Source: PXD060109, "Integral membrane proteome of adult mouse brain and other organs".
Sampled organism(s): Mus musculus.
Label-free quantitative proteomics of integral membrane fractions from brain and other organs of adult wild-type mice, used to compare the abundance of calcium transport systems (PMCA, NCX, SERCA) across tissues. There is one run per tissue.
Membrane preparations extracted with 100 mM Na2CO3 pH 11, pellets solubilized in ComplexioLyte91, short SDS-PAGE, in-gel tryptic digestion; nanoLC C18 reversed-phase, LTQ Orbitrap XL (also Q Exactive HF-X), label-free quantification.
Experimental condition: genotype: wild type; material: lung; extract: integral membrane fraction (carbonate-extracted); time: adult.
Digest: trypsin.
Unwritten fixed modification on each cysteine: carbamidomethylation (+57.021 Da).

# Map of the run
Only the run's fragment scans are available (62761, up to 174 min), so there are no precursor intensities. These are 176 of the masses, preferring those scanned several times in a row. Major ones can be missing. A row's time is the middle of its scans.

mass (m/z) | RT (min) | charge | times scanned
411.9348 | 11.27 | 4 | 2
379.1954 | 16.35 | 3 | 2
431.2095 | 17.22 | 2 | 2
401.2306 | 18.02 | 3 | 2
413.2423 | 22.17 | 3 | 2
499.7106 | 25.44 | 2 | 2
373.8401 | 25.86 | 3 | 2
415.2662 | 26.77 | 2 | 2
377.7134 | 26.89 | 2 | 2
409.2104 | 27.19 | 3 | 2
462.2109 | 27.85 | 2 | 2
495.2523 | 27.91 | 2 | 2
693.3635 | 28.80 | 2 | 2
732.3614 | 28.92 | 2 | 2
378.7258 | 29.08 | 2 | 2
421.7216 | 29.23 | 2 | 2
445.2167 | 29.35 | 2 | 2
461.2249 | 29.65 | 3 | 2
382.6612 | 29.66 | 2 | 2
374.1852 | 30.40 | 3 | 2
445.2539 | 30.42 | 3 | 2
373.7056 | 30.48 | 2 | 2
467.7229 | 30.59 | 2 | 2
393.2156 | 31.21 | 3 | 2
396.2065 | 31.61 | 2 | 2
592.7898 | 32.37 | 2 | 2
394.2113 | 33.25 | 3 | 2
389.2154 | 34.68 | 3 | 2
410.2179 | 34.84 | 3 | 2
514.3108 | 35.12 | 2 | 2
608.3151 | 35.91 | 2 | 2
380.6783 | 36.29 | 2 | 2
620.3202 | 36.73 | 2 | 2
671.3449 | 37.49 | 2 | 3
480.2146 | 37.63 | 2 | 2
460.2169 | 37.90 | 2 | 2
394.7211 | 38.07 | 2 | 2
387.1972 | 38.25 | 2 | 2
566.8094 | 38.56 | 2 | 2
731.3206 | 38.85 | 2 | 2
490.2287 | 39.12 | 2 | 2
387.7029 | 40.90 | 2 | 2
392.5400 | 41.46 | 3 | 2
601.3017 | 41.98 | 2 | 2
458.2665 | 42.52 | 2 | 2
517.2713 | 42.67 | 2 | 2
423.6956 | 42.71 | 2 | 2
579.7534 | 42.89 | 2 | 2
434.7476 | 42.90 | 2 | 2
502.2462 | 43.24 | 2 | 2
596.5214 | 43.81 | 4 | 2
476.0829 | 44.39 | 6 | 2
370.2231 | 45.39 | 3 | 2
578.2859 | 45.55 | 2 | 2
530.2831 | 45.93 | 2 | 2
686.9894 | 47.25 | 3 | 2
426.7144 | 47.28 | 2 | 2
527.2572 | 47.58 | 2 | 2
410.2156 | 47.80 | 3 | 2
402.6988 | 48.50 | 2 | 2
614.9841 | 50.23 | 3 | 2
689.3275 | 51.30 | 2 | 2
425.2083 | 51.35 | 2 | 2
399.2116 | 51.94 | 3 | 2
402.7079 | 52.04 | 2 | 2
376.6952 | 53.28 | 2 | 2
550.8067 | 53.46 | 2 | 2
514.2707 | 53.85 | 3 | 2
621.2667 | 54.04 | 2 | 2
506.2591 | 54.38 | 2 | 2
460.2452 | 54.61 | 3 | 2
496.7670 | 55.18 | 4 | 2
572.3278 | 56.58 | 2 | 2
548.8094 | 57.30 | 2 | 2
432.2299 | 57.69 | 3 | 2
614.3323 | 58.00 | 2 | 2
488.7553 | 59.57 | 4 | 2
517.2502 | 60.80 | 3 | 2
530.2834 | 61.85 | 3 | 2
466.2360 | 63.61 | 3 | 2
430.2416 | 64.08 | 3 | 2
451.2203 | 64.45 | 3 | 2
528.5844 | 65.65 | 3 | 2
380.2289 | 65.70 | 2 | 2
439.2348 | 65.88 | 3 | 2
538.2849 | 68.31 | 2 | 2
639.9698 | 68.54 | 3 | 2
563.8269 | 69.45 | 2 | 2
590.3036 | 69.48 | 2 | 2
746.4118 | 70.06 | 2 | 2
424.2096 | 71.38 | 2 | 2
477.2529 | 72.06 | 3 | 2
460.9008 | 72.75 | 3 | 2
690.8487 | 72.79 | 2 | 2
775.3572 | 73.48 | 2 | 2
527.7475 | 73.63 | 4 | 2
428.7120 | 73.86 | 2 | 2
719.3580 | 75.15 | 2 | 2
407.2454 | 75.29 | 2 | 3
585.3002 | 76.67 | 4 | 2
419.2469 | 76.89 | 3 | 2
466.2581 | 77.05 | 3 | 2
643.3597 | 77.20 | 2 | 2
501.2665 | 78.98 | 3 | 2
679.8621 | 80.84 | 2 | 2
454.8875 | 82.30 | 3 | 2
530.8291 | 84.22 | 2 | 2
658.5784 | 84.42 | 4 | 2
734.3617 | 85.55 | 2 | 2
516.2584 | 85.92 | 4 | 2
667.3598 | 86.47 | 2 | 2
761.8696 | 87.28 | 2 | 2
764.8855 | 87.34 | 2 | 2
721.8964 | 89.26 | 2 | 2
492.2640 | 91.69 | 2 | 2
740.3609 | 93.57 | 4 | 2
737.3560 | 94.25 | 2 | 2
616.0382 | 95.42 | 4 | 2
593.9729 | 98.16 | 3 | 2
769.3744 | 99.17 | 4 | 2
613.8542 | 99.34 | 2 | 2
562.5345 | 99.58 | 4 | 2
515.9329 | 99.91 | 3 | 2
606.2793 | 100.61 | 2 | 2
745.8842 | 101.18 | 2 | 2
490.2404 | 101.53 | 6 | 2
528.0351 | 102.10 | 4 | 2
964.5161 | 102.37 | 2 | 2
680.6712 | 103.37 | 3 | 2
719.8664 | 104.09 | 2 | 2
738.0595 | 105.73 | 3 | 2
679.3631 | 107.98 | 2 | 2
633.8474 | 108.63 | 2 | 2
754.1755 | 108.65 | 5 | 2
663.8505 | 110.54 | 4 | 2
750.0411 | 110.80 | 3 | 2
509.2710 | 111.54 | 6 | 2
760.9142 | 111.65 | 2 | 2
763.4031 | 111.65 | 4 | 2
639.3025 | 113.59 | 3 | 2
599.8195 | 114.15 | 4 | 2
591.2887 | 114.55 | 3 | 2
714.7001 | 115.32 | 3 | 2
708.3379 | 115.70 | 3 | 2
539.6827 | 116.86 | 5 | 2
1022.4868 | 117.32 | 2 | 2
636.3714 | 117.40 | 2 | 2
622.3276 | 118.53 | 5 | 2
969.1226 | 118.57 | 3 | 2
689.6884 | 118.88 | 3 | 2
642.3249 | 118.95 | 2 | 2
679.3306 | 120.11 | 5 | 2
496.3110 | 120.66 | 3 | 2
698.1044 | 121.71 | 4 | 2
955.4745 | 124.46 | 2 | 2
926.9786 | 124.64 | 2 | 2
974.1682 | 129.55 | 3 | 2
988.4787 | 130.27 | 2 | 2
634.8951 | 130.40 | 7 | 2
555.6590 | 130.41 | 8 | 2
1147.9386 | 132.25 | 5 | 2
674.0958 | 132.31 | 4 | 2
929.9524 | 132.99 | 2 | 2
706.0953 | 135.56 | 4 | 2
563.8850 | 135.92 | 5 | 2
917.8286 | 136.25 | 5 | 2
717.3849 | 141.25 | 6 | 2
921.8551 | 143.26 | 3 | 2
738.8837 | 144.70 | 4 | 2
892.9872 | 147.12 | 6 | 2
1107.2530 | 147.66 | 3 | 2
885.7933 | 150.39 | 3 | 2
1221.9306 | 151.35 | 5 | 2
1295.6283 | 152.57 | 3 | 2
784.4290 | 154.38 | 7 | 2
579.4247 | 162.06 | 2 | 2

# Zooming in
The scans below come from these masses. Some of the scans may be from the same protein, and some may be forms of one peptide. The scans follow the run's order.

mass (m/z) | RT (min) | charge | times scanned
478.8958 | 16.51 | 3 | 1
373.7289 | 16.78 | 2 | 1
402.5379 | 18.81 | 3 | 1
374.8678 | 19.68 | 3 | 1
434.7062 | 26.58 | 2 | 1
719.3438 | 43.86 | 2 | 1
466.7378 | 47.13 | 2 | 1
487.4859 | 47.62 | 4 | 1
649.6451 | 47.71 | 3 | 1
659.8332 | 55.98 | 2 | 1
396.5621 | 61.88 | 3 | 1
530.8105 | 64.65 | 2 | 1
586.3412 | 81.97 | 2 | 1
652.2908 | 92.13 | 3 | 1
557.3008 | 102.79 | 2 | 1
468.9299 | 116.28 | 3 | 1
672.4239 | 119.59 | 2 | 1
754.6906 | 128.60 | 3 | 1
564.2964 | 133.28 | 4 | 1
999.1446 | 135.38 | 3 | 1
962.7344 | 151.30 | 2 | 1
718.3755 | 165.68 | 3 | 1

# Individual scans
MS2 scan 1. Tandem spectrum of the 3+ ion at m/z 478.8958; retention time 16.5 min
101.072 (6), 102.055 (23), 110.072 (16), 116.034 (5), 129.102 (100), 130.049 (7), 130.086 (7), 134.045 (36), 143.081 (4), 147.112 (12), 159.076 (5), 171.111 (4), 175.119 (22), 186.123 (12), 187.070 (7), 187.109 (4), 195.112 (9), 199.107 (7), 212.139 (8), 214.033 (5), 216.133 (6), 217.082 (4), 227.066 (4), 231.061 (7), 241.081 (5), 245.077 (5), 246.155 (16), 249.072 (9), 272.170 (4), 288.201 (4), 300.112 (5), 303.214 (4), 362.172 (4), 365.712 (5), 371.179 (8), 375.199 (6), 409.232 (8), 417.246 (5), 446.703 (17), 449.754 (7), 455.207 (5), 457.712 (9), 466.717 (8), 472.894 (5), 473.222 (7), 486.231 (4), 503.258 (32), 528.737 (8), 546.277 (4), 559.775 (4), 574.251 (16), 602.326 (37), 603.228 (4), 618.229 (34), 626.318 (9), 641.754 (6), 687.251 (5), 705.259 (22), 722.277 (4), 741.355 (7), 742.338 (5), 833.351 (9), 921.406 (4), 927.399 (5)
Best match: CRGEDSKVQEAR - 0.99
Source protein: Phospholipid phosphatase 3 (Plpp3, Q99JY8)
Peak labels: 101.072 is imm(Q) | 102.055 is imm(E) | 159.076 is b2++ | 175.119 is y1+ | 246.155 is y2+ | 300.112 is b2-NH3+ | 365.712 is y6++ | 375.199 is y3+ | 409.232 is y7++ | 457.712 is b8-H2O++ | 466.717 is b8++ | 472.894 is precursor-H2O+++ | 473.222 is precursor-NH3+++ | 486.231 is y4-NH3+ | 503.258 is y4+ | 559.775 is y10++ | 602.326 is y5+ | 618.229 is b5+ | 687.251 is b6-H2O+ | 705.259 is b6+ | 833.351 is b7+

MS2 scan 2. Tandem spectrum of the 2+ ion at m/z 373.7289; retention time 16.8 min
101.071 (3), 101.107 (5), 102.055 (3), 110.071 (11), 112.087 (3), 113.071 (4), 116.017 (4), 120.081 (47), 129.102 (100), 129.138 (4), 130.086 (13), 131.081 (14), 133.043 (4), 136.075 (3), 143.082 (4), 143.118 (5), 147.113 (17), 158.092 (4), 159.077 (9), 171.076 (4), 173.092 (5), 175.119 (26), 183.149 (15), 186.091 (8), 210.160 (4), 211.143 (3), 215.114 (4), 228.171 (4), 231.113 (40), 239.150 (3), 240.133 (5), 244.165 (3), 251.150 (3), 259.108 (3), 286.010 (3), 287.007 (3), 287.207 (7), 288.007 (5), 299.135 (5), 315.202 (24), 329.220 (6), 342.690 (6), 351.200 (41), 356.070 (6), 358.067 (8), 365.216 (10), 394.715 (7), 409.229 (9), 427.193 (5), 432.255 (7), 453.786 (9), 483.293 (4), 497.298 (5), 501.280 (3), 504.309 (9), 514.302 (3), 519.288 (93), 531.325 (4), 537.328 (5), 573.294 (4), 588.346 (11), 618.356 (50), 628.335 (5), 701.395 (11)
Best match: KVSSIGR - 0.98
Source protein: Type 1 phosphatidylinositol 4,5-bisphosphate 4-phosphatase (Pip4p1, Q3TWL2)
Peak labels: 101.107 is a1+ | 112.087 is imm(R-NH3) | 158.092 is y1-NH3+ | 175.119 is y1+ | 210.160 is b2-H2O+ | 211.143 is b2-NH3+ | 215.114 is y2-NH3+ | 228.171 is b2+ | 287.207 is a3+ | 315.202 is b3+ | 365.216 is precursor-NH3++ | 432.255 is y4+ | 501.280 is y5-H2O+ | 519.288 is y5+ | 618.356 is y6+

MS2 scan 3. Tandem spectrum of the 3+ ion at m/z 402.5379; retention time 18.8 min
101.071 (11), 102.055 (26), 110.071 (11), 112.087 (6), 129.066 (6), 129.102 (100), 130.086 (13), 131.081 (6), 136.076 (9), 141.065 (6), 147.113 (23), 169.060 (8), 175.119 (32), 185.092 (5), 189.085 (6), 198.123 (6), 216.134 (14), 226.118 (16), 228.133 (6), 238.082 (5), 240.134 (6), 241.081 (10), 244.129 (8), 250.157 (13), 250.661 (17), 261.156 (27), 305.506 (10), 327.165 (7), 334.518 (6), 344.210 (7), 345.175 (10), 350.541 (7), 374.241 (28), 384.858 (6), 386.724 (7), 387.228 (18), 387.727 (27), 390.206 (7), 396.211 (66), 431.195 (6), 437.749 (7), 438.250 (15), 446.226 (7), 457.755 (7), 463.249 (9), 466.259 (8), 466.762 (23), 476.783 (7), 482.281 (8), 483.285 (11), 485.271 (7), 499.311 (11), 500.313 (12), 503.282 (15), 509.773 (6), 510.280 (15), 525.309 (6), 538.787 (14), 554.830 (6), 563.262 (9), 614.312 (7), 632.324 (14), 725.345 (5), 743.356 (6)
Best match: SKETQEELNK - 0.99
Source protein: Golgin subfamily A member 5 (Golga5, Q9QYE6)
Peak labels: 101.071 is imm(Q) | 102.055 is imm(E) | 129.102 is y1-H2O+ | 130.086 is y1-NH3+ | 131.081 is y2++ | 147.113 is y1+ | 198.123 is b2-H2O+ | 216.134 is b2+ | 244.129 is y2-NH3+ | 261.156 is y2+ | 327.165 is b3-H2O+ | 345.175 is b3+ | 374.241 is y3+ | 446.226 is b4+ | 485.271 is y4-H2O+ | 503.282 is y4+ | 614.312 is y5-H2O+ | 632.324 is y5+ | 743.356 is y6-NH3+

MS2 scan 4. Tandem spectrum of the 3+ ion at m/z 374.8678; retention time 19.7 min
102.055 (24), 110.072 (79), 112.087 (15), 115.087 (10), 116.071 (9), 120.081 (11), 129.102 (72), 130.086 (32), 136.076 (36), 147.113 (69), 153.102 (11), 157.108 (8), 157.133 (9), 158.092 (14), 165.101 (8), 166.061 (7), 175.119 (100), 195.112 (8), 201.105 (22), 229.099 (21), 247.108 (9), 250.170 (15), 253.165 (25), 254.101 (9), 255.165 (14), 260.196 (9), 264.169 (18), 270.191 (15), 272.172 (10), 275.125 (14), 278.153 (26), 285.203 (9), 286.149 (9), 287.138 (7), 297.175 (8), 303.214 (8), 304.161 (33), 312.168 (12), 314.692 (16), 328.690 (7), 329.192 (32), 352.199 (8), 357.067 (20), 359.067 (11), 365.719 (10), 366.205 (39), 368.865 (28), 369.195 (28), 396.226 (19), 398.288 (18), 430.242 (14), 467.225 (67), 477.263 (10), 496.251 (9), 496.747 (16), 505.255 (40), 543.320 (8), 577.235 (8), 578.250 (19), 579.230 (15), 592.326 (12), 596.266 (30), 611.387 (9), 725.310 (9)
Best match: IRKEEYER - 0.99
Source protein: Deoxynucleoside triphosphate triphosphohydrolase SAMHD1 (Samhd1, Q60710)
Peak labels: 102.055 is imm(E) | 112.087 is imm(R-NH3) | 136.076 is imm(Y) | 157.108 is y1-H2O+ | 158.092 is y1-NH3+ | 175.119 is y1+ | 253.165 is b2-NH3+ | 255.165 is b4-H2O++ | 264.169 is b4++ | 270.191 is b2+ | 285.203 is internal RK | 286.149 is y2-H2O+ | 287.138 is y2-NH3+ | 304.161 is y2+ | 328.690 is b5++ | 368.865 is precursor-H2O+++ | 369.195 is precursor-NH3+++ | 398.288 is b3+ | 467.225 is y3+ | 496.251 is y7-H2O++ | 496.747 is y7-NH3++ | 505.255 is y7++ | 596.266 is y4+ | 725.310 is y5+

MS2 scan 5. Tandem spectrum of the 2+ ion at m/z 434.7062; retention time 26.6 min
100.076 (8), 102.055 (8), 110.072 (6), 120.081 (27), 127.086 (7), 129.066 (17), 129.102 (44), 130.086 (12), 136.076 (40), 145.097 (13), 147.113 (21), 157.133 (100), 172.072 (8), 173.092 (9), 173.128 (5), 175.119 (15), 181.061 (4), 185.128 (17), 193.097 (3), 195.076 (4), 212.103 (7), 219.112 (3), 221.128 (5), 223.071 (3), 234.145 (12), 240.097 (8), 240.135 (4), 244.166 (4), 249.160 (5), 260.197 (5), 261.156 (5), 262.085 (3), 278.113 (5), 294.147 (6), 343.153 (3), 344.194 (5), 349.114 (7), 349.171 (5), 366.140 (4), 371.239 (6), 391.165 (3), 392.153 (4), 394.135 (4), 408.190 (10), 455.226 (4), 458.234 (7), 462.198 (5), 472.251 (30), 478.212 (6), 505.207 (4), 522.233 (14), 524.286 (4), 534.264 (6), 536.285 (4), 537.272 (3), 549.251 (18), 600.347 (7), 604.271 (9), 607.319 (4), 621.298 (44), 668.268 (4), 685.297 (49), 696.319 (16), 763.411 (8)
Best match: ATFAEDSK - 0.99
Source protein: Endothelin-converting enzyme 1 (Ece1, Q4PZA2)
Peak labels: 102.055 is imm(E) | 120.081 is imm(F) | 129.102 is y1-H2O+ | 130.086 is y1-NH3+ | 145.097 is a2+ | 147.113 is y1+ | 173.092 is b2+ | 234.145 is y2+ | 349.171 is y3+ | 478.212 is y4+ | 549.251 is y5+ | 696.319 is y6+

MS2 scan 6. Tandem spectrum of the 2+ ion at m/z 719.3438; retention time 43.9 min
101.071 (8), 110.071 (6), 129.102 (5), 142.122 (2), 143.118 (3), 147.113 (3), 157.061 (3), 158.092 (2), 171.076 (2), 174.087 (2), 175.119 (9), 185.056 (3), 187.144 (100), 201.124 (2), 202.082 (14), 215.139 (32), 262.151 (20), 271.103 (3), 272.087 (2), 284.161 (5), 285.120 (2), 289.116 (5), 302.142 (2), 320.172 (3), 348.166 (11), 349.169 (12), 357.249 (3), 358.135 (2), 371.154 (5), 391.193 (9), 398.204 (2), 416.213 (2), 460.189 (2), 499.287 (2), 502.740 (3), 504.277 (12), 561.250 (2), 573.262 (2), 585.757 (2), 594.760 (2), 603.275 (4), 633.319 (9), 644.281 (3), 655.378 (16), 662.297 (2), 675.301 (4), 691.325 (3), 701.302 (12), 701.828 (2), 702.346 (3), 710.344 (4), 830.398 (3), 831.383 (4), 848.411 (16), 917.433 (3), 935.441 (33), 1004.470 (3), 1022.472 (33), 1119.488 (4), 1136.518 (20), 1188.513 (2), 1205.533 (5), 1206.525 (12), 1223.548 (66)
Best match: TLSNSSQSELESR - 0.99
Source protein: Golgin subfamily A member 5 (Golga5, Q9QYE6)
Peak labels: 101.071 is imm(Q) | 158.092 is y1-NH3+ | 174.087 is internal SN-CO | 175.119 is y1+ | 187.144 is a2+ | 201.124 is internal LS | 202.082 is internal SN | 215.139 is b2+ | 262.151 is y2+ | 271.103 is internal SNS-H2O | 284.161 is b3-H2O+ | 289.116 is internal SNS | 391.193 is y3+ | 398.204 is b4-H2O+ | 416.213 is b4+ | 502.740 is y9-H2O++ | 504.277 is y4+ | 603.275 is y11-H2O++ | 633.319 is y5+ | 701.302 is b7-NH3+ | 702.346 is y6-H2O+ | 710.344 is precursor-H2O++ | 830.398 is y7-H2O+ | 831.383 is y7-NH3+ | 848.411 is y7+ | 917.433 is y8-H2O+ | 935.441 is y8+ | 1004.470 is y9-H2O+ | 1022.472 is y9+ | 1119.488 is y10-NH3+ | 1136.518 is y10+ | 1205.533 is y11-H2O+ | 1206.525 is y11-NH3+ | 1223.548 is y11+

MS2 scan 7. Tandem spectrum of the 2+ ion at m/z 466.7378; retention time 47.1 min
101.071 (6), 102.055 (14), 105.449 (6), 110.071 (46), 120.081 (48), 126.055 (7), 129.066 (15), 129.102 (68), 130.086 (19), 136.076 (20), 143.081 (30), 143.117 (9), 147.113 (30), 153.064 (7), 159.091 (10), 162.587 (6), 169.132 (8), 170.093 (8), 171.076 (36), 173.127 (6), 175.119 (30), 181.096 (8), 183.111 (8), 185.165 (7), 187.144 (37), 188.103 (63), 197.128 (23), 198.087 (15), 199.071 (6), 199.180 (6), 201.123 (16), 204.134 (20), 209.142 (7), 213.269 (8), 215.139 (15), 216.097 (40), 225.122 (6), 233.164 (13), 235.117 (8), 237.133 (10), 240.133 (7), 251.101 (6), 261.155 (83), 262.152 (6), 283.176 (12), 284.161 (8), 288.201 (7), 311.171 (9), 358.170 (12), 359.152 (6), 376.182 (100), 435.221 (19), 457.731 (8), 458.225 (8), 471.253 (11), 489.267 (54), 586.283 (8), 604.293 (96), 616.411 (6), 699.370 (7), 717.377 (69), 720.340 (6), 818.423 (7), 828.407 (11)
Best match: SQLDIN(+0.98)NK - 0.95
Source protein: Dynamin-1-like protein (Dnm1l, Q8K1M6)
Peak labels: 101.071 is imm(Q) | 129.102 is y1-H2O+ | 130.086 is y1-NH3+ | 147.113 is y1+ | 188.103 is a2+ | 198.087 is b2-H2O+ | 199.071 is b2-NH3+ | 216.097 is b2+ | 261.155 is y2+ | 311.171 is b3-H2O+ | 358.170 is y3-H2O+ | 359.152 is y3-NH3+ | 376.182 is y3+ | 457.731 is precursor-H2O++ | 458.225 is precursor-NH3++ | 471.253 is y4-H2O+ | 489.267 is y4+ | 586.283 is y5-H2O+ | 604.293 is y5+ | 699.370 is y6-H2O+ | 717.377 is y6+ | 828.407 is y7-NH3+

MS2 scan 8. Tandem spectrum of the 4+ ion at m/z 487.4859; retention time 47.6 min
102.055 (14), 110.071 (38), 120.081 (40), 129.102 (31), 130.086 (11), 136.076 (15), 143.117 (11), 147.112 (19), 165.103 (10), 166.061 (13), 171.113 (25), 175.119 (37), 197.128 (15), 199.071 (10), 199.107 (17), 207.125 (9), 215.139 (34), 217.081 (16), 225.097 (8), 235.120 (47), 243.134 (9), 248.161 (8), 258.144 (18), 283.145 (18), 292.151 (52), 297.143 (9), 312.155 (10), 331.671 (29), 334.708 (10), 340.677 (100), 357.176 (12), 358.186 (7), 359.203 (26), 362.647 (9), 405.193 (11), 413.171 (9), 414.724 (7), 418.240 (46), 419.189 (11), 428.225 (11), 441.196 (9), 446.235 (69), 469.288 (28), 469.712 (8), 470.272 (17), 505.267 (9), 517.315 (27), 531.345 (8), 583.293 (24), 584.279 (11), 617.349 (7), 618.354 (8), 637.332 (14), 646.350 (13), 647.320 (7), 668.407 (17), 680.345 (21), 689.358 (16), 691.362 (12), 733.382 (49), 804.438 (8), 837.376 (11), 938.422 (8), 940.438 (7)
Best match: TPESSHEGLITDPHSPSR - 0.90
Source protein: Endothelin-converting enzyme 1 (Ece1, Q4PZA2)
Peak labels: 102.055 is imm(E) | 110.071 is imm(H) | 171.113 is a2+ | 175.119 is y1+ | 199.107 is b2+ | 283.145 is y5-H2O++ | 292.151 is y5++ | 331.671 is y6-H2O++ | 340.677 is y6++ | 359.203 is y3+ | 413.171 is b8++ | 428.225 is y4-H2O+ | 446.235 is y4+ | 469.712 is b9++ | 583.293 is y5+ | 680.345 is y6+ | 938.422 is b9+

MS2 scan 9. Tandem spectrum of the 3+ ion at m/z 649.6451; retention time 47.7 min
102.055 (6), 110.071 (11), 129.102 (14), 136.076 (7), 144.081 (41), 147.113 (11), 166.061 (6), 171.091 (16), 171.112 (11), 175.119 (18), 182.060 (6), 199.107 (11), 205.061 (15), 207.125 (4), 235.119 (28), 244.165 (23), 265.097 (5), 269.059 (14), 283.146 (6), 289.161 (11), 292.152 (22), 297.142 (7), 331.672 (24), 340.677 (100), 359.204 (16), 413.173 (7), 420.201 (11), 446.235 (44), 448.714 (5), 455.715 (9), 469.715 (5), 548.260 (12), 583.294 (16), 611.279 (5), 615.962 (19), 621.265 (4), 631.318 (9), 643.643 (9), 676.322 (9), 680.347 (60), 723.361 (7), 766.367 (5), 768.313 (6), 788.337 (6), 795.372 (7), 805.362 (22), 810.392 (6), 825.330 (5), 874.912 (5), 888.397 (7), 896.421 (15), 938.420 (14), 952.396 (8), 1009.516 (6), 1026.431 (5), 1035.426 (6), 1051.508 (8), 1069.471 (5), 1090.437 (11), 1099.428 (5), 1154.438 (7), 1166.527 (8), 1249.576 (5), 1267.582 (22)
Same neutral mass as scan 8, in a different charge state and at about the same time. Recurring here: scan 8's b9++, y1+, y3+, y4+, y5+, y5++, y6+ and y6++.
Best match: TPESSHEGLITDPHSPSR - 0.99
Source protein: Endothelin-converting enzyme 1 (Ece1, Q4PZA2)
Peak labels: 102.055 is imm(E) | 110.071 is imm(H) | 171.112 is a2+ | 175.119 is y1+ | 199.107 is b2+ | 207.125 is internal PH-CO | 235.119 is internal PH | 283.146 is y5-H2O++ | 292.152 is y5++ | 331.672 is y6-H2O++ | 340.677 is y6++ | 359.204 is y3+ | 413.173 is b8++ | 446.235 is y4+ | 448.714 is y8++ | 469.715 is b9++ | 583.294 is y5+ | 615.962 is y17+++ | 621.265 is b6-H2O+ | 643.643 is precursor-H2O+++ | 680.347 is y6+ | 723.361 is y13++ | 768.313 is b7+ | 795.372 is y7+ | 810.392 is y15++ | 825.330 is b8+ | 874.912 is y16++ | 896.421 is y8+ | 938.420 is b9+ | 1051.508 is b10+ | 1249.576 is b12-H2O+ | 1267.582 is b12+

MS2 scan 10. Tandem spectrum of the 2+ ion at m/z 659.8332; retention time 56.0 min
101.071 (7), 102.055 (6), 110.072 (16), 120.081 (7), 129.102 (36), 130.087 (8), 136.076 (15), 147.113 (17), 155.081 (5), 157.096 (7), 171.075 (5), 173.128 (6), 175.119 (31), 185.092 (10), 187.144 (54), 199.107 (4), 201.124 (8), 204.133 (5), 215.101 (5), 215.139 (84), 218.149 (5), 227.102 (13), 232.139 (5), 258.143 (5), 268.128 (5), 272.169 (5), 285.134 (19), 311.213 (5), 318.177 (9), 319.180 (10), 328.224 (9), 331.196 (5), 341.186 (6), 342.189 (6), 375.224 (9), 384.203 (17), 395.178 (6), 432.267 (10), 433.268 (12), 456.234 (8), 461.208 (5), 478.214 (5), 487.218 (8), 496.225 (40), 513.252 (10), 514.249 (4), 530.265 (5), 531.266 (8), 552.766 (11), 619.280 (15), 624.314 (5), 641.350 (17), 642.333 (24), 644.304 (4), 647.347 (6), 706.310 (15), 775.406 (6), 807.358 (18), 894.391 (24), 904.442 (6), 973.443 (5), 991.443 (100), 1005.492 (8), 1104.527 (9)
Best match: TLLPSTSGTGNDR - 0.99
Source protein: Transmembrane 7 superfamily member 3 (Tm7sf3, Q9CRG1)
Peak labels: 157.096 is internal PS-CO | 175.119 is y1+ | 185.092 is internal PS | 187.144 is a2+ | 215.139 is b2+ | 328.224 is b3+ | 395.178 is y8-H2O++ | 461.208 is y4+ | 487.218 is y10-H2O++ | 496.225 is y10++ | 552.766 is y11++ | 619.280 is y6+ | 706.310 is y7+ | 807.358 is y8+ | 894.391 is y9+ | 991.443 is y10+ | 1104.527 is y11+

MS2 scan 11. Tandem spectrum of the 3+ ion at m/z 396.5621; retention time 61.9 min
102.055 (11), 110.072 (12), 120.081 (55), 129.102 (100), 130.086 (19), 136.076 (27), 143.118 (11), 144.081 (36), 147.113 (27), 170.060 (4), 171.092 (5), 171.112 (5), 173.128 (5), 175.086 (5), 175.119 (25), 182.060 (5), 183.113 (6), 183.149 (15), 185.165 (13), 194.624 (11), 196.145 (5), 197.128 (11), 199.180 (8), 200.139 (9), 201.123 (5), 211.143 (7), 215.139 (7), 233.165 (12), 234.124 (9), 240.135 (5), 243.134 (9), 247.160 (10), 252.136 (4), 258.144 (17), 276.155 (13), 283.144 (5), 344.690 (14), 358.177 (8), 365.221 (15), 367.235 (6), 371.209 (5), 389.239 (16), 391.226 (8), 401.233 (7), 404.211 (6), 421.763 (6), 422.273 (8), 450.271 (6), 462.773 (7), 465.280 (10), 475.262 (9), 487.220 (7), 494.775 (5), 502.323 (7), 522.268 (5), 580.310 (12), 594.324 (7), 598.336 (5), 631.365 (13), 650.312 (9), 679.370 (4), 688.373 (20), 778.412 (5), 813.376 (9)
Best match: AKPLM(+15.99)ELIEK - 0.99
Source protein: Endothelin-converting enzyme 1 (Ece1, Q4PZA2)
Peak labels: 102.055 is imm(E) | 129.102 is y1-H2O+ | 130.086 is y1-NH3+ | 147.113 is y1+ | 183.113 is b2-NH3+ | 197.128 is b4-NH3++ | 200.139 is b2+ | 258.144 is y2-H2O+ | 276.155 is y2+ | 389.239 is y3+ | 462.773 is y8-CH4SO++ | 494.775 is y8++ | 502.323 is y4+ | 631.365 is y5+

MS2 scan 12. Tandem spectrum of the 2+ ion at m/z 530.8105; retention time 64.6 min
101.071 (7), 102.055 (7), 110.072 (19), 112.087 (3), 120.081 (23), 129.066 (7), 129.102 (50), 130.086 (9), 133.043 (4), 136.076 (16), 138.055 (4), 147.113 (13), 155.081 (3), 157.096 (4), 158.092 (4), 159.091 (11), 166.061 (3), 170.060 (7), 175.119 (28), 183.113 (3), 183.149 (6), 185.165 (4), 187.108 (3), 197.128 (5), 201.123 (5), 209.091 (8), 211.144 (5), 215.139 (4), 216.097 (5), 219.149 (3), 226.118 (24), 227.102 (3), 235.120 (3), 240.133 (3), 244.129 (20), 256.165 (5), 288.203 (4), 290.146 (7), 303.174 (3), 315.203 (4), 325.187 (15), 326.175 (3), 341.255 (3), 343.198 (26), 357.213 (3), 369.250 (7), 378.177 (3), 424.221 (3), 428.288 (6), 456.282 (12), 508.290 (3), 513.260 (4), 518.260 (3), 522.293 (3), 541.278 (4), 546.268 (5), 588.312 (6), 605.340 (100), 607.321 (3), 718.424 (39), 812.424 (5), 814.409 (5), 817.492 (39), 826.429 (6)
Best match: DKVIPLYGR - 0.99
Source protein: E3 ubiquitin-protein ligase RNF185 (Rnf185, Q91YT2)
Peak labels: 112.087 is imm(R-NH3) | 136.076 is imm(Y) | 158.092 is y1-NH3+ | 175.119 is y1+ | 183.149 is internal IP-CO | 211.144 is internal IP | 226.118 is b2-H2O+ | 227.102 is b2-NH3+ | 244.129 is b2+ | 303.174 is y5++ | 315.203 is a3+ | 325.187 is b3-H2O+ | 326.175 is b3-NH3+ | 341.255 is internal KVI | 343.198 is b3+ | 378.177 is y3-NH3+ | 428.288 is a4+ | 456.282 is b4+ | 508.290 is y4+ | 522.293 is precursor-NH3++ | 588.312 is y5-NH3+ | 605.340 is y5+ | 718.424 is y6+ | 817.492 is y7+

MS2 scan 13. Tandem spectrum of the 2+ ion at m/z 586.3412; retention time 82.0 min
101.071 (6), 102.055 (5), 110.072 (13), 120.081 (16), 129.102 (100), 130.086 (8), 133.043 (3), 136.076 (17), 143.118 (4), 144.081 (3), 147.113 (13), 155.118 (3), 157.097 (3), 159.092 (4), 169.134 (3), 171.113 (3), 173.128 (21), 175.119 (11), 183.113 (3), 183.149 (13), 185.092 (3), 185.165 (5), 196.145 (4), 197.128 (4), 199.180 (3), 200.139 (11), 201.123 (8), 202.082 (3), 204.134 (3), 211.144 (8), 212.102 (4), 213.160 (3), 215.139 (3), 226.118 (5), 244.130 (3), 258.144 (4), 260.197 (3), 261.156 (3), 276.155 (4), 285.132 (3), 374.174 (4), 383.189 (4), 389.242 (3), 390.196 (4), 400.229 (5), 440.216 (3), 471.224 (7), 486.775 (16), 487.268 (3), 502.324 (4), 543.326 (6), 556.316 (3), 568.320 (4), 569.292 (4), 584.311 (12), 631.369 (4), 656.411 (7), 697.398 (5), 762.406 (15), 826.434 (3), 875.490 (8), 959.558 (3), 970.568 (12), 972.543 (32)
Against scan 11, this peptide measures about 16.00 Da lighter. The peaks in common include scan 11's b2+, y1+, y2+, y3+, y4+ and y5+. Moved by the same mass, divided by the ion's charge: that scan's y8++ to 486.775.
Best match: AKPLMELIEK - 0.99
Source protein: Endothelin-converting enzyme 1 (Ece1, Q4PZA2)
Peak labels: 102.055 is imm(E) | 129.102 is y1-H2O+ | 130.086 is y1-NH3+ | 147.113 is y1+ | 183.113 is b2-NH3+ | 200.139 is b2+ | 258.144 is y2-H2O+ | 276.155 is y2+ | 374.174 is internal LME | 389.242 is y3+ | 471.224 is internal PLME | 486.775 is y8++ | 502.324 is y4+ | 584.311 is internal PLMEL | 631.369 is y5+ | 697.398 is internal PLMELI | 762.406 is y6+ | 875.490 is y7+ | 972.543 is y8+

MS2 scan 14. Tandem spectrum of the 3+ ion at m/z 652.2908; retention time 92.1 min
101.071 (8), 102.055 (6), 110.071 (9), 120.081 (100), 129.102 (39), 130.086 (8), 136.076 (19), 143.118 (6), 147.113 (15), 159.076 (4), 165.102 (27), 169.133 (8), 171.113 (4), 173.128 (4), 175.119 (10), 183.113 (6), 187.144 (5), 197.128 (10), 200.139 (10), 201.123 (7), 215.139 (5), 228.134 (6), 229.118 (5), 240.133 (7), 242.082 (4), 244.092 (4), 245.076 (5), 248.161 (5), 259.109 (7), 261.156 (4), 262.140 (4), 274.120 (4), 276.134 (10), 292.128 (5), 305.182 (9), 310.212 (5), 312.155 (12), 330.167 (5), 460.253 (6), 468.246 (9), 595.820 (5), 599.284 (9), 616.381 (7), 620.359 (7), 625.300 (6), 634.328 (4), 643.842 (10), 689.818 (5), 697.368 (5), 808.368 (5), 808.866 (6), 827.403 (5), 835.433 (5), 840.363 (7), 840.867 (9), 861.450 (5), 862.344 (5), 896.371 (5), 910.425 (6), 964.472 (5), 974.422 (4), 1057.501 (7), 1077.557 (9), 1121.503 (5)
Best match: FQDADEKFM(+15.99)EVMYGTK - 0.98
Source protein: Endothelin-converting enzyme 1 (Ece1, Q4PZA2)
Peak labels: 101.071 is imm(Q) | 102.055 is imm(E) | 120.081 is imm(F) | 129.102 is y1-H2O+ | 130.086 is y1-NH3+ | 136.076 is imm(Y) | 147.113 is y1+ | 248.161 is y2+ | 259.109 is b2-NH3+ | 276.134 is b2+ | 305.182 is y3+ | 468.246 is y4+ | 599.284 is y5+ | 625.300 is y10++ | 689.818 is y11++ | 808.368 is y14-CH4SO++ | 808.866 is y14-CH4SO++ iso1 | 827.403 is y7+ | 840.363 is y14++ | 840.867 is y14++ iso1 | 896.371 is b15-NH3++ | 974.422 is y8+ | 1057.501 is y9-CH4SO+ | 1121.503 is y9+

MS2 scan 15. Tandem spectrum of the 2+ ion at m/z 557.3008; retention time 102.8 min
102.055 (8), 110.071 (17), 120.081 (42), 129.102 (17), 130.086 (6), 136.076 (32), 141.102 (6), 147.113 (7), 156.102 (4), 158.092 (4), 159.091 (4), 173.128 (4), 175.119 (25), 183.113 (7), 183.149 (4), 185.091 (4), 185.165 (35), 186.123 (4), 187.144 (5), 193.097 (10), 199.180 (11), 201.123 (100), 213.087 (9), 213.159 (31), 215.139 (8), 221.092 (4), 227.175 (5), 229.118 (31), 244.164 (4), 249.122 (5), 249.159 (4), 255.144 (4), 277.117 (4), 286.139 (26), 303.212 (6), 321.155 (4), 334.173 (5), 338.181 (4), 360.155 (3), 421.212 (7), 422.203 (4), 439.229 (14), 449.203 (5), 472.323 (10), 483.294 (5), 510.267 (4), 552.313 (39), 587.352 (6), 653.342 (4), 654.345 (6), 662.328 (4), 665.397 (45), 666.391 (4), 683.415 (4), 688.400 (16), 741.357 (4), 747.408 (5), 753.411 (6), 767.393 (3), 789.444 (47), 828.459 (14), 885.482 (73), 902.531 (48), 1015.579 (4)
Best match: DLGYIITYR - 0.99
Source protein: Tissue factor (F3, P20352)
Peak labels: 136.076 is imm(Y) | 158.092 is y1-NH3+ | 175.119 is y1+ | 187.144 is internal IT-CO | 193.097 is internal GY-CO | 199.180 is internal II-CO | 201.123 is a2+ | 215.139 is internal IT | 221.092 is internal GY | 227.175 is internal II | 229.118 is b2+ | 286.139 is b3+ | 321.155 is y2-NH3+ | 334.173 is internal LGY | 338.181 is y2+ | 422.203 is y3-NH3+ | 439.229 is y3+ | 449.203 is b4+ | 552.313 is y4+ | 665.397 is y5+ | 828.459 is y6+ | 885.482 is y7+
Likely interfering peptide: VLITTDLLAR, charge 2, m/z 557.85; its peaks: 213.159 is b2+ | 472.323 is y4+ | 587.352 is y5+ | 688.400 is y6+ | 789.444 is y7+ | 902.531 is y8+

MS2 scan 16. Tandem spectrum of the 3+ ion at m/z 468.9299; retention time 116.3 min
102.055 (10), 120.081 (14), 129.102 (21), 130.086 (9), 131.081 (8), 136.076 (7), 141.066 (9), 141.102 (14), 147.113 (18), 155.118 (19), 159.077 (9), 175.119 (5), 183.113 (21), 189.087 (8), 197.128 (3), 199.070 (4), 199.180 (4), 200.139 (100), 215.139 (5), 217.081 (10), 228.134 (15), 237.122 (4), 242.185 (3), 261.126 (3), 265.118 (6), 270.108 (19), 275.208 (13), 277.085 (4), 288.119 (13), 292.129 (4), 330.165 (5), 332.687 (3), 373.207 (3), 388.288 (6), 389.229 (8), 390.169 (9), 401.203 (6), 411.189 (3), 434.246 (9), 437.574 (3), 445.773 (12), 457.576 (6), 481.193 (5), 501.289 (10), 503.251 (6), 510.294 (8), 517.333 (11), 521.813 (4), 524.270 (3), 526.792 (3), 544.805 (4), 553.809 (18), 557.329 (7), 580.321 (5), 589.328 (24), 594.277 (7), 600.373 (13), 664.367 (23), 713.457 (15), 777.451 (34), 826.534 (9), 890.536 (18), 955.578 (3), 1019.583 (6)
Best match: NIASEIIM(+15.99)EIKK - 0.99
Source protein: Endothelin-converting enzyme 1 (Ece1, Q4PZA2)
Peak labels: 102.055 is imm(E) | 129.102 is y1-H2O+ | 130.086 is y1-NH3+ | 131.081 is internal AS-CO | 141.066 is internal AS-H2O | 147.113 is y1+ | 159.077 is internal AS | 189.087 is internal SE-CO | 199.070 is internal SE-H2O | 200.139 is a2+ | 217.081 is internal SE | 228.134 is b2+ | 242.185 is internal IK | 261.126 is internal IM(+15.99) | 270.108 is internal ASE-H2O | 275.208 is y2+ | 277.085 is internal M(+15.99)E | 288.119 is internal ASE | 330.165 is internal SEI | 332.687 is y5++ | 388.288 is y3+ | 389.229 is y6++ | 390.169 is internal IM(+15.99)E | 401.203 is internal IASE | 445.773 is y7++ | 501.289 is y8-H2O++ | 503.251 is internal EIIM(+15.99) | 510.294 is y8++ | 517.333 is y4+ | 521.813 is y9-CH4SO++ | 544.805 is y9-H2O++ | 553.809 is y9++ | 557.329 is y10-CH4SO++ | 580.321 is y10-H2O++ | 589.328 is y10++ | 600.373 is y5-CH4SO+ | 664.367 is y5+ | 713.457 is y6-CH4SO+ | 777.451 is y6+ | 826.534 is y7-CH4SO+ | 890.536 is y7+ | 955.578 is y8-CH4SO+ | 1019.583 is y8+

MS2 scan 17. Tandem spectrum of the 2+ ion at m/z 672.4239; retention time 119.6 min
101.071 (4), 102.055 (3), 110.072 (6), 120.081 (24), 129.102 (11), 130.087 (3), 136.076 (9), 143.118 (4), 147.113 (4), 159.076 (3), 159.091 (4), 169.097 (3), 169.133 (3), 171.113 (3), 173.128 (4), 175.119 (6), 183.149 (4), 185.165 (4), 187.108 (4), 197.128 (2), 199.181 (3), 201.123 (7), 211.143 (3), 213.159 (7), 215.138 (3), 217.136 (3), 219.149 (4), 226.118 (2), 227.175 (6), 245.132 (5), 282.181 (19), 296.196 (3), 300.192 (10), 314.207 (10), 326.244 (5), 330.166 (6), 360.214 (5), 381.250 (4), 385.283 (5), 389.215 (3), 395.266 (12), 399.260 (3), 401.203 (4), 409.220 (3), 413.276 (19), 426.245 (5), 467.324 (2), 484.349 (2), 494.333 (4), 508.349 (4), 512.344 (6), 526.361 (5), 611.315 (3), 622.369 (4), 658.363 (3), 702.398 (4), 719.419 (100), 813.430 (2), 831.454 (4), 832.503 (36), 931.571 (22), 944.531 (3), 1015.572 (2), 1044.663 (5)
Best match: VSLLVLPPVPGPR - 0.99
Source protein: Trem-like transcript 1 protein (Treml1, Q8K558)
Peak labels: 169.097 is b2-H2O+ | 169.133 is internal PV-CO | 173.128 is internal SL-CO | 175.119 is y1+ | 183.149 is internal LP-CO | 185.165 is internal LV-CO | 187.108 is b2+ | 197.128 is internal PV | 199.181 is internal LL-CO | 201.123 is internal SL | 211.143 is internal LP | 213.159 is internal LV | 227.175 is internal LL | 282.181 is b3-H2O+ | 296.196 is internal SLL-H2O | 300.192 is b3+ | 314.207 is internal SLL | 326.244 is internal LLV | 360.214 is y7++ | 385.283 is a4+ | 395.266 is b4-H2O+ | 409.220 is y4-NH3+ | 413.276 is b4+ | 426.245 is y4+ | 484.349 is a5+ | 494.333 is b5-H2O+ | 512.344 is b5+ | 622.369 is y6+ | 702.398 is y7-NH3+ | 719.419 is y7+ | 832.503 is y8+ | 931.571 is y9+ | 1044.663 is y10+

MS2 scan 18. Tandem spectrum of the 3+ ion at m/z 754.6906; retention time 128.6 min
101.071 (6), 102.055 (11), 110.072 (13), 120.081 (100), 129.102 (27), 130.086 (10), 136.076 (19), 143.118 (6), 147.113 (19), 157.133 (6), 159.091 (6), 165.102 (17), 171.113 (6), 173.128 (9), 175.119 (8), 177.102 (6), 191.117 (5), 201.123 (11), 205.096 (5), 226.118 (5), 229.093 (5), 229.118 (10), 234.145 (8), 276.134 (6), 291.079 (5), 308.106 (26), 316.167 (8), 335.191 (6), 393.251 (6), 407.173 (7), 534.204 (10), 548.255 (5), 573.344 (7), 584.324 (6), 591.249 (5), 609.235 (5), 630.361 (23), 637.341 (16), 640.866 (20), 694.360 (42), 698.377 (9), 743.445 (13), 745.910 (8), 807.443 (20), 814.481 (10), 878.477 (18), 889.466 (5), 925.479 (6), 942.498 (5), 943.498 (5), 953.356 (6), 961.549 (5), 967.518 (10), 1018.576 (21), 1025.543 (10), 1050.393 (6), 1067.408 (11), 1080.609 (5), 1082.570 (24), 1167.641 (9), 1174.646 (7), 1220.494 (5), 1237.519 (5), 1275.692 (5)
Best match: FCVSDTENNLGFALGPM(+15.99)FVK - 0.99
Source protein: Endothelin-converting enzyme 1 (Ece1, Q4PZA2)
Peak labels: 102.055 is imm(E) | 120.081 is imm(F) | 129.102 is y1-H2O+ | 130.086 is y1-NH3+ | 143.118 is internal LG-CO | 147.113 is y1+ | 171.113 is internal LG | 177.102 is internal GF-CO | 205.096 is internal GF | 229.093 is internal NN | 276.134 is internal GFA | 308.106 is b2+ | 393.251 is y3+ | 407.173 is b3+ | 609.235 is b5+ | 630.361 is y6-CH4SO+ | 637.341 is y5+ | 694.360 is y6+ | 743.445 is y7-CH4SO+ | 807.443 is y7+ | 814.481 is y8-CH4SO+ | 878.477 is y8+ | 953.356 is b8+ | 961.549 is y9-CH4SO+ | 1018.576 is y10-CH4SO+ | 1025.543 is y9+ | 1050.393 is b9-NH3+ | 1067.408 is b9+ | 1082.570 is y10+ | 1220.494 is b11-NH3+ | 1237.519 is b11+

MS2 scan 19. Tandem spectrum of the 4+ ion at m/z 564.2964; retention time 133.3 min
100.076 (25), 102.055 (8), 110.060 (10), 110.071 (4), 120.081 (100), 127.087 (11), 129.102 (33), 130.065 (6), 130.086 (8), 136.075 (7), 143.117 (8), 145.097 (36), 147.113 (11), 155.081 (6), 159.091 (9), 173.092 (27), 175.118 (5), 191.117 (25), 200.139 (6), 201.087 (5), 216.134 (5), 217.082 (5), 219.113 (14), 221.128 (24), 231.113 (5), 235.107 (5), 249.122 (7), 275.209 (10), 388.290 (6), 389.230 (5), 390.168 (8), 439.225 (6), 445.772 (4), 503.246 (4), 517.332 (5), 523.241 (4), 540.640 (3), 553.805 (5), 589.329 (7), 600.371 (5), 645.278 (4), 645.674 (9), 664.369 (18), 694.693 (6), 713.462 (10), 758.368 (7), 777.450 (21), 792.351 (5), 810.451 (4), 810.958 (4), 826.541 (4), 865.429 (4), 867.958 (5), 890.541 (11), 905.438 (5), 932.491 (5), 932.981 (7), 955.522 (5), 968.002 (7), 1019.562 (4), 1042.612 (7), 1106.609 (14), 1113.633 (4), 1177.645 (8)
Against scan 16, the neutral mass is about 849.39 Da heavier. The peaks in common include scan 16's y5+, y6+, y6++, y7+, y7++, y8+, y9++ and y10++.
Best match: ATFAEDSKNIASEIIM(+15.99)EIKK - 0.99
Source protein: Endothelin-converting enzyme 1 (Ece1, Q4PZA2)
Peak labels: 102.055 is imm(E) | 120.081 is imm(F) | 129.102 is y1-H2O+ | 130.086 is y1-NH3+ | 145.097 is a2+ | 147.113 is y1+ | 155.081 is b2-H2O+ | 173.092 is b2+ | 191.117 is internal FA-CO | 201.087 is internal AE | 216.134 is internal SK | 217.082 is internal SE | 219.113 is internal FA | 221.128 is internal TF-CO | 231.113 is internal TF-H2O | 249.122 is internal TF | 275.209 is y2+ | 388.290 is y3+ | 389.230 is y6++ | 390.168 is internal IM(+15.99)E | 445.772 is y7++ | 517.332 is y4+ | 540.640 is y14+++ | 553.805 is y9++ | 589.329 is y10++ | 600.371 is y5-CH4SO+ | 645.674 is y17+++ | 664.369 is y5+ | 694.693 is y18+++ | 777.450 is y6+ | 810.451 is y14++ | 810.958 is y14++ iso1 | 826.541 is y7-CH4SO+ | 867.958 is y15++ | 890.541 is y7+ | 932.491 is y16++ | 968.002 is y17++ | 1019.562 is y8+ | 1042.612 is y9-CH4SO+ | 1106.609 is y9+ | 1177.645 is y10+

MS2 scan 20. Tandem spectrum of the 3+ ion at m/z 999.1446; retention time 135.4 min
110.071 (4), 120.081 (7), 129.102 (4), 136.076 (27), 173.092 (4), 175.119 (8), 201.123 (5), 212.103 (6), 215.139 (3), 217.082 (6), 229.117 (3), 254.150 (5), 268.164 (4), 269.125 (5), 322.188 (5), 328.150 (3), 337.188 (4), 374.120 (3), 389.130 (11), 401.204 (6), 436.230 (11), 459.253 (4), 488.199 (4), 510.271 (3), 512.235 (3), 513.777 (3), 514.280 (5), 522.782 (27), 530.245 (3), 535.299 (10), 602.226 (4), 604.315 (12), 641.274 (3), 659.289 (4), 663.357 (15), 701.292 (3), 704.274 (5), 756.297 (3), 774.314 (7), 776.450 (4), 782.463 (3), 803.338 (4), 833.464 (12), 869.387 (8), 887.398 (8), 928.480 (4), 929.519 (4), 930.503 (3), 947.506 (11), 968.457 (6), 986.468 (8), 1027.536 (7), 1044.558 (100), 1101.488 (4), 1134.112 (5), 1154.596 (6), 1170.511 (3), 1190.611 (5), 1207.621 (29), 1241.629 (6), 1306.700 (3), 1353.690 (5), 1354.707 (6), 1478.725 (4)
Best match: ATLDEEDLVDSLSEGDVYPNGLQVNFR - 0.99
Source protein: Endothelin-converting enzyme 1 (Ece1, Q4PZA2)
Peak labels: 120.081 is imm(F) | 136.076 is imm(Y) | 173.092 is b2+ | 175.119 is y1+ | 201.123 is internal SL | 212.103 is internal PN | 215.139 is internal TL | 217.082 is internal SE | 229.117 is internal LD | 268.164 is b3-H2O+ | 269.125 is internal PNG | 322.188 is y2+ | 374.120 is internal DEE | 389.130 is internal SEGD | 401.204 is b4+ | 436.230 is y3+ | 512.235 is b5-H2O+ | 522.782 is y9++ | 530.245 is b5+ | 535.299 is y4+ | 604.315 is y10++ | 641.274 is b6-H2O+ | 659.289 is b6+ | 663.357 is y5+ | 756.297 is b7-H2O+ | 774.314 is b7+ | 833.464 is y7+ | 869.387 is b8-H2O+ | 887.398 is b8+ | 947.506 is y8+ | 968.457 is b9-H2O+ | 986.468 is b9+ | 1027.536 is y9-NH3+ | 1044.558 is y9+ | 1101.488 is b10+ | 1170.511 is b11-H2O+ | 1207.621 is y10+ | 1306.700 is y11+ | 1478.725 is y13+

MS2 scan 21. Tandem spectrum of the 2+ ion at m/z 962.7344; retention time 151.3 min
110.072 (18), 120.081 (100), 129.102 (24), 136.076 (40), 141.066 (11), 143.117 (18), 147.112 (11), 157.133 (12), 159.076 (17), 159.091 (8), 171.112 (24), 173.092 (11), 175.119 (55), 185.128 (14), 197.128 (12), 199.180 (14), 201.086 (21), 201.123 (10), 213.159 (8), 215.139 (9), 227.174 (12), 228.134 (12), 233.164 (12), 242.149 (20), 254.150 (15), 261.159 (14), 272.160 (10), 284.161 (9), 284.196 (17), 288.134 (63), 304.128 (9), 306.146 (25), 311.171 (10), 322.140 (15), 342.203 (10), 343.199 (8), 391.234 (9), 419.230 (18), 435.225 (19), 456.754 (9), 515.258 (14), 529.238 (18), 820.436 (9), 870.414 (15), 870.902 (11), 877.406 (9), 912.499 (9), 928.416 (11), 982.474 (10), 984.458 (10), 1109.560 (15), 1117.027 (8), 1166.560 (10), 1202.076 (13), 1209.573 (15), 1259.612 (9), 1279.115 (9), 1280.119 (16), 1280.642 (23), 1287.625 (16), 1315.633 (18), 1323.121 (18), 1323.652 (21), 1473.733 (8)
Best match: not identified

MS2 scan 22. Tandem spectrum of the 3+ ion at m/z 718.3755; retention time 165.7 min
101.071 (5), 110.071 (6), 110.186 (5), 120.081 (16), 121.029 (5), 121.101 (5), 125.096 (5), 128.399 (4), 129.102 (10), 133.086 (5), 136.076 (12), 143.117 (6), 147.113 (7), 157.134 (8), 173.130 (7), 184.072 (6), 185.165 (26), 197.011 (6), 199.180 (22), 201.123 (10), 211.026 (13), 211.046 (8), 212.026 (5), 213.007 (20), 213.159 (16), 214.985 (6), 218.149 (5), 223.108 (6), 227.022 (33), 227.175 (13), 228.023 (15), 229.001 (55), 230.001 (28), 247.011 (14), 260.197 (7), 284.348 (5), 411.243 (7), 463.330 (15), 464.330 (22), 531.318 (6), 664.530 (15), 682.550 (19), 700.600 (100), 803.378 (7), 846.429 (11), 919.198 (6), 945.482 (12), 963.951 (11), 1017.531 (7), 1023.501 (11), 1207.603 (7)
Best match: unassigned

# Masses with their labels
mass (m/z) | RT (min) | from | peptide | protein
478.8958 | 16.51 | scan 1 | CRGEDSKVQEAR | Plpp3
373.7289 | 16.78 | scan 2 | KVSSIGR | Pip4p1
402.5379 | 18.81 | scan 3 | SKETQEELNK | Golga5
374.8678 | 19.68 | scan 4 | IRKEEYER | Samhd1
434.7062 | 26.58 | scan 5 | ATFAEDSK | Ece1
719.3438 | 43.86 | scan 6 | TLSNSSQSELESR | Golga5
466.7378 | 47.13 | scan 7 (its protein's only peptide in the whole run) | SQLDIN(+0.98)NK | Dnm1l (rests on one peptide)
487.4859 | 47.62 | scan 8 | TPESSHEGLITDPHSPSR | Ece1
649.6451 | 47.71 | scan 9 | TPESSHEGLITDPHSPSR | Ece1
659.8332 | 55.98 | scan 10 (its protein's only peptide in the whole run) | TLLPSTSGTGNDR | Tm7sf3 (rests on one peptide)
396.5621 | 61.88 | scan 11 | AKPLM(+15.99)ELIEK | Ece1
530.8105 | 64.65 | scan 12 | DKVIPLYGR | Rnf185
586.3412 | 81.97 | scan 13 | AKPLMELIEK | Ece1
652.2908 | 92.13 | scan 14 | FQDADEKFM(+15.99)EVMYGTK | Ece1
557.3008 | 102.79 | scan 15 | DLGYIITYR | F3
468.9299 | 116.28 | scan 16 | NIASEIIM(+15.99)EIKK | Ece1
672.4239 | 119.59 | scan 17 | VSLLVLPPVPGPR | Treml1
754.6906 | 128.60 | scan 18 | FCVSDTENNLGFALGPM(+15.99)FVK | Ece1
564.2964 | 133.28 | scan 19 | ATFAEDSKNIASEIIM(+15.99)EIKK | Ece1
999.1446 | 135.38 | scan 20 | ATLDEEDLVDSLSEGDVYPNGLQVNFR | Ece1
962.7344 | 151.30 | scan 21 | unknown | -
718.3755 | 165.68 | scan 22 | unknown | -

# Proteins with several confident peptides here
- Scans 3 and 6: 2 peptides of Golgin subfamily A member 5 (Golga5, Q9QYE6). These scans cover residues 250-259 and 576-588 of its 729 residues.
- Scans 5, 8, 9, 11, 13, 14, 16, 18, 19 and 20: 8 peptides of Endothelin-converting enzyme 1 (Ece1, Q4PZA2). These scans cover residues 23-49, 195-204, 409-424, 433-472 and 718-735 of its 769 residues.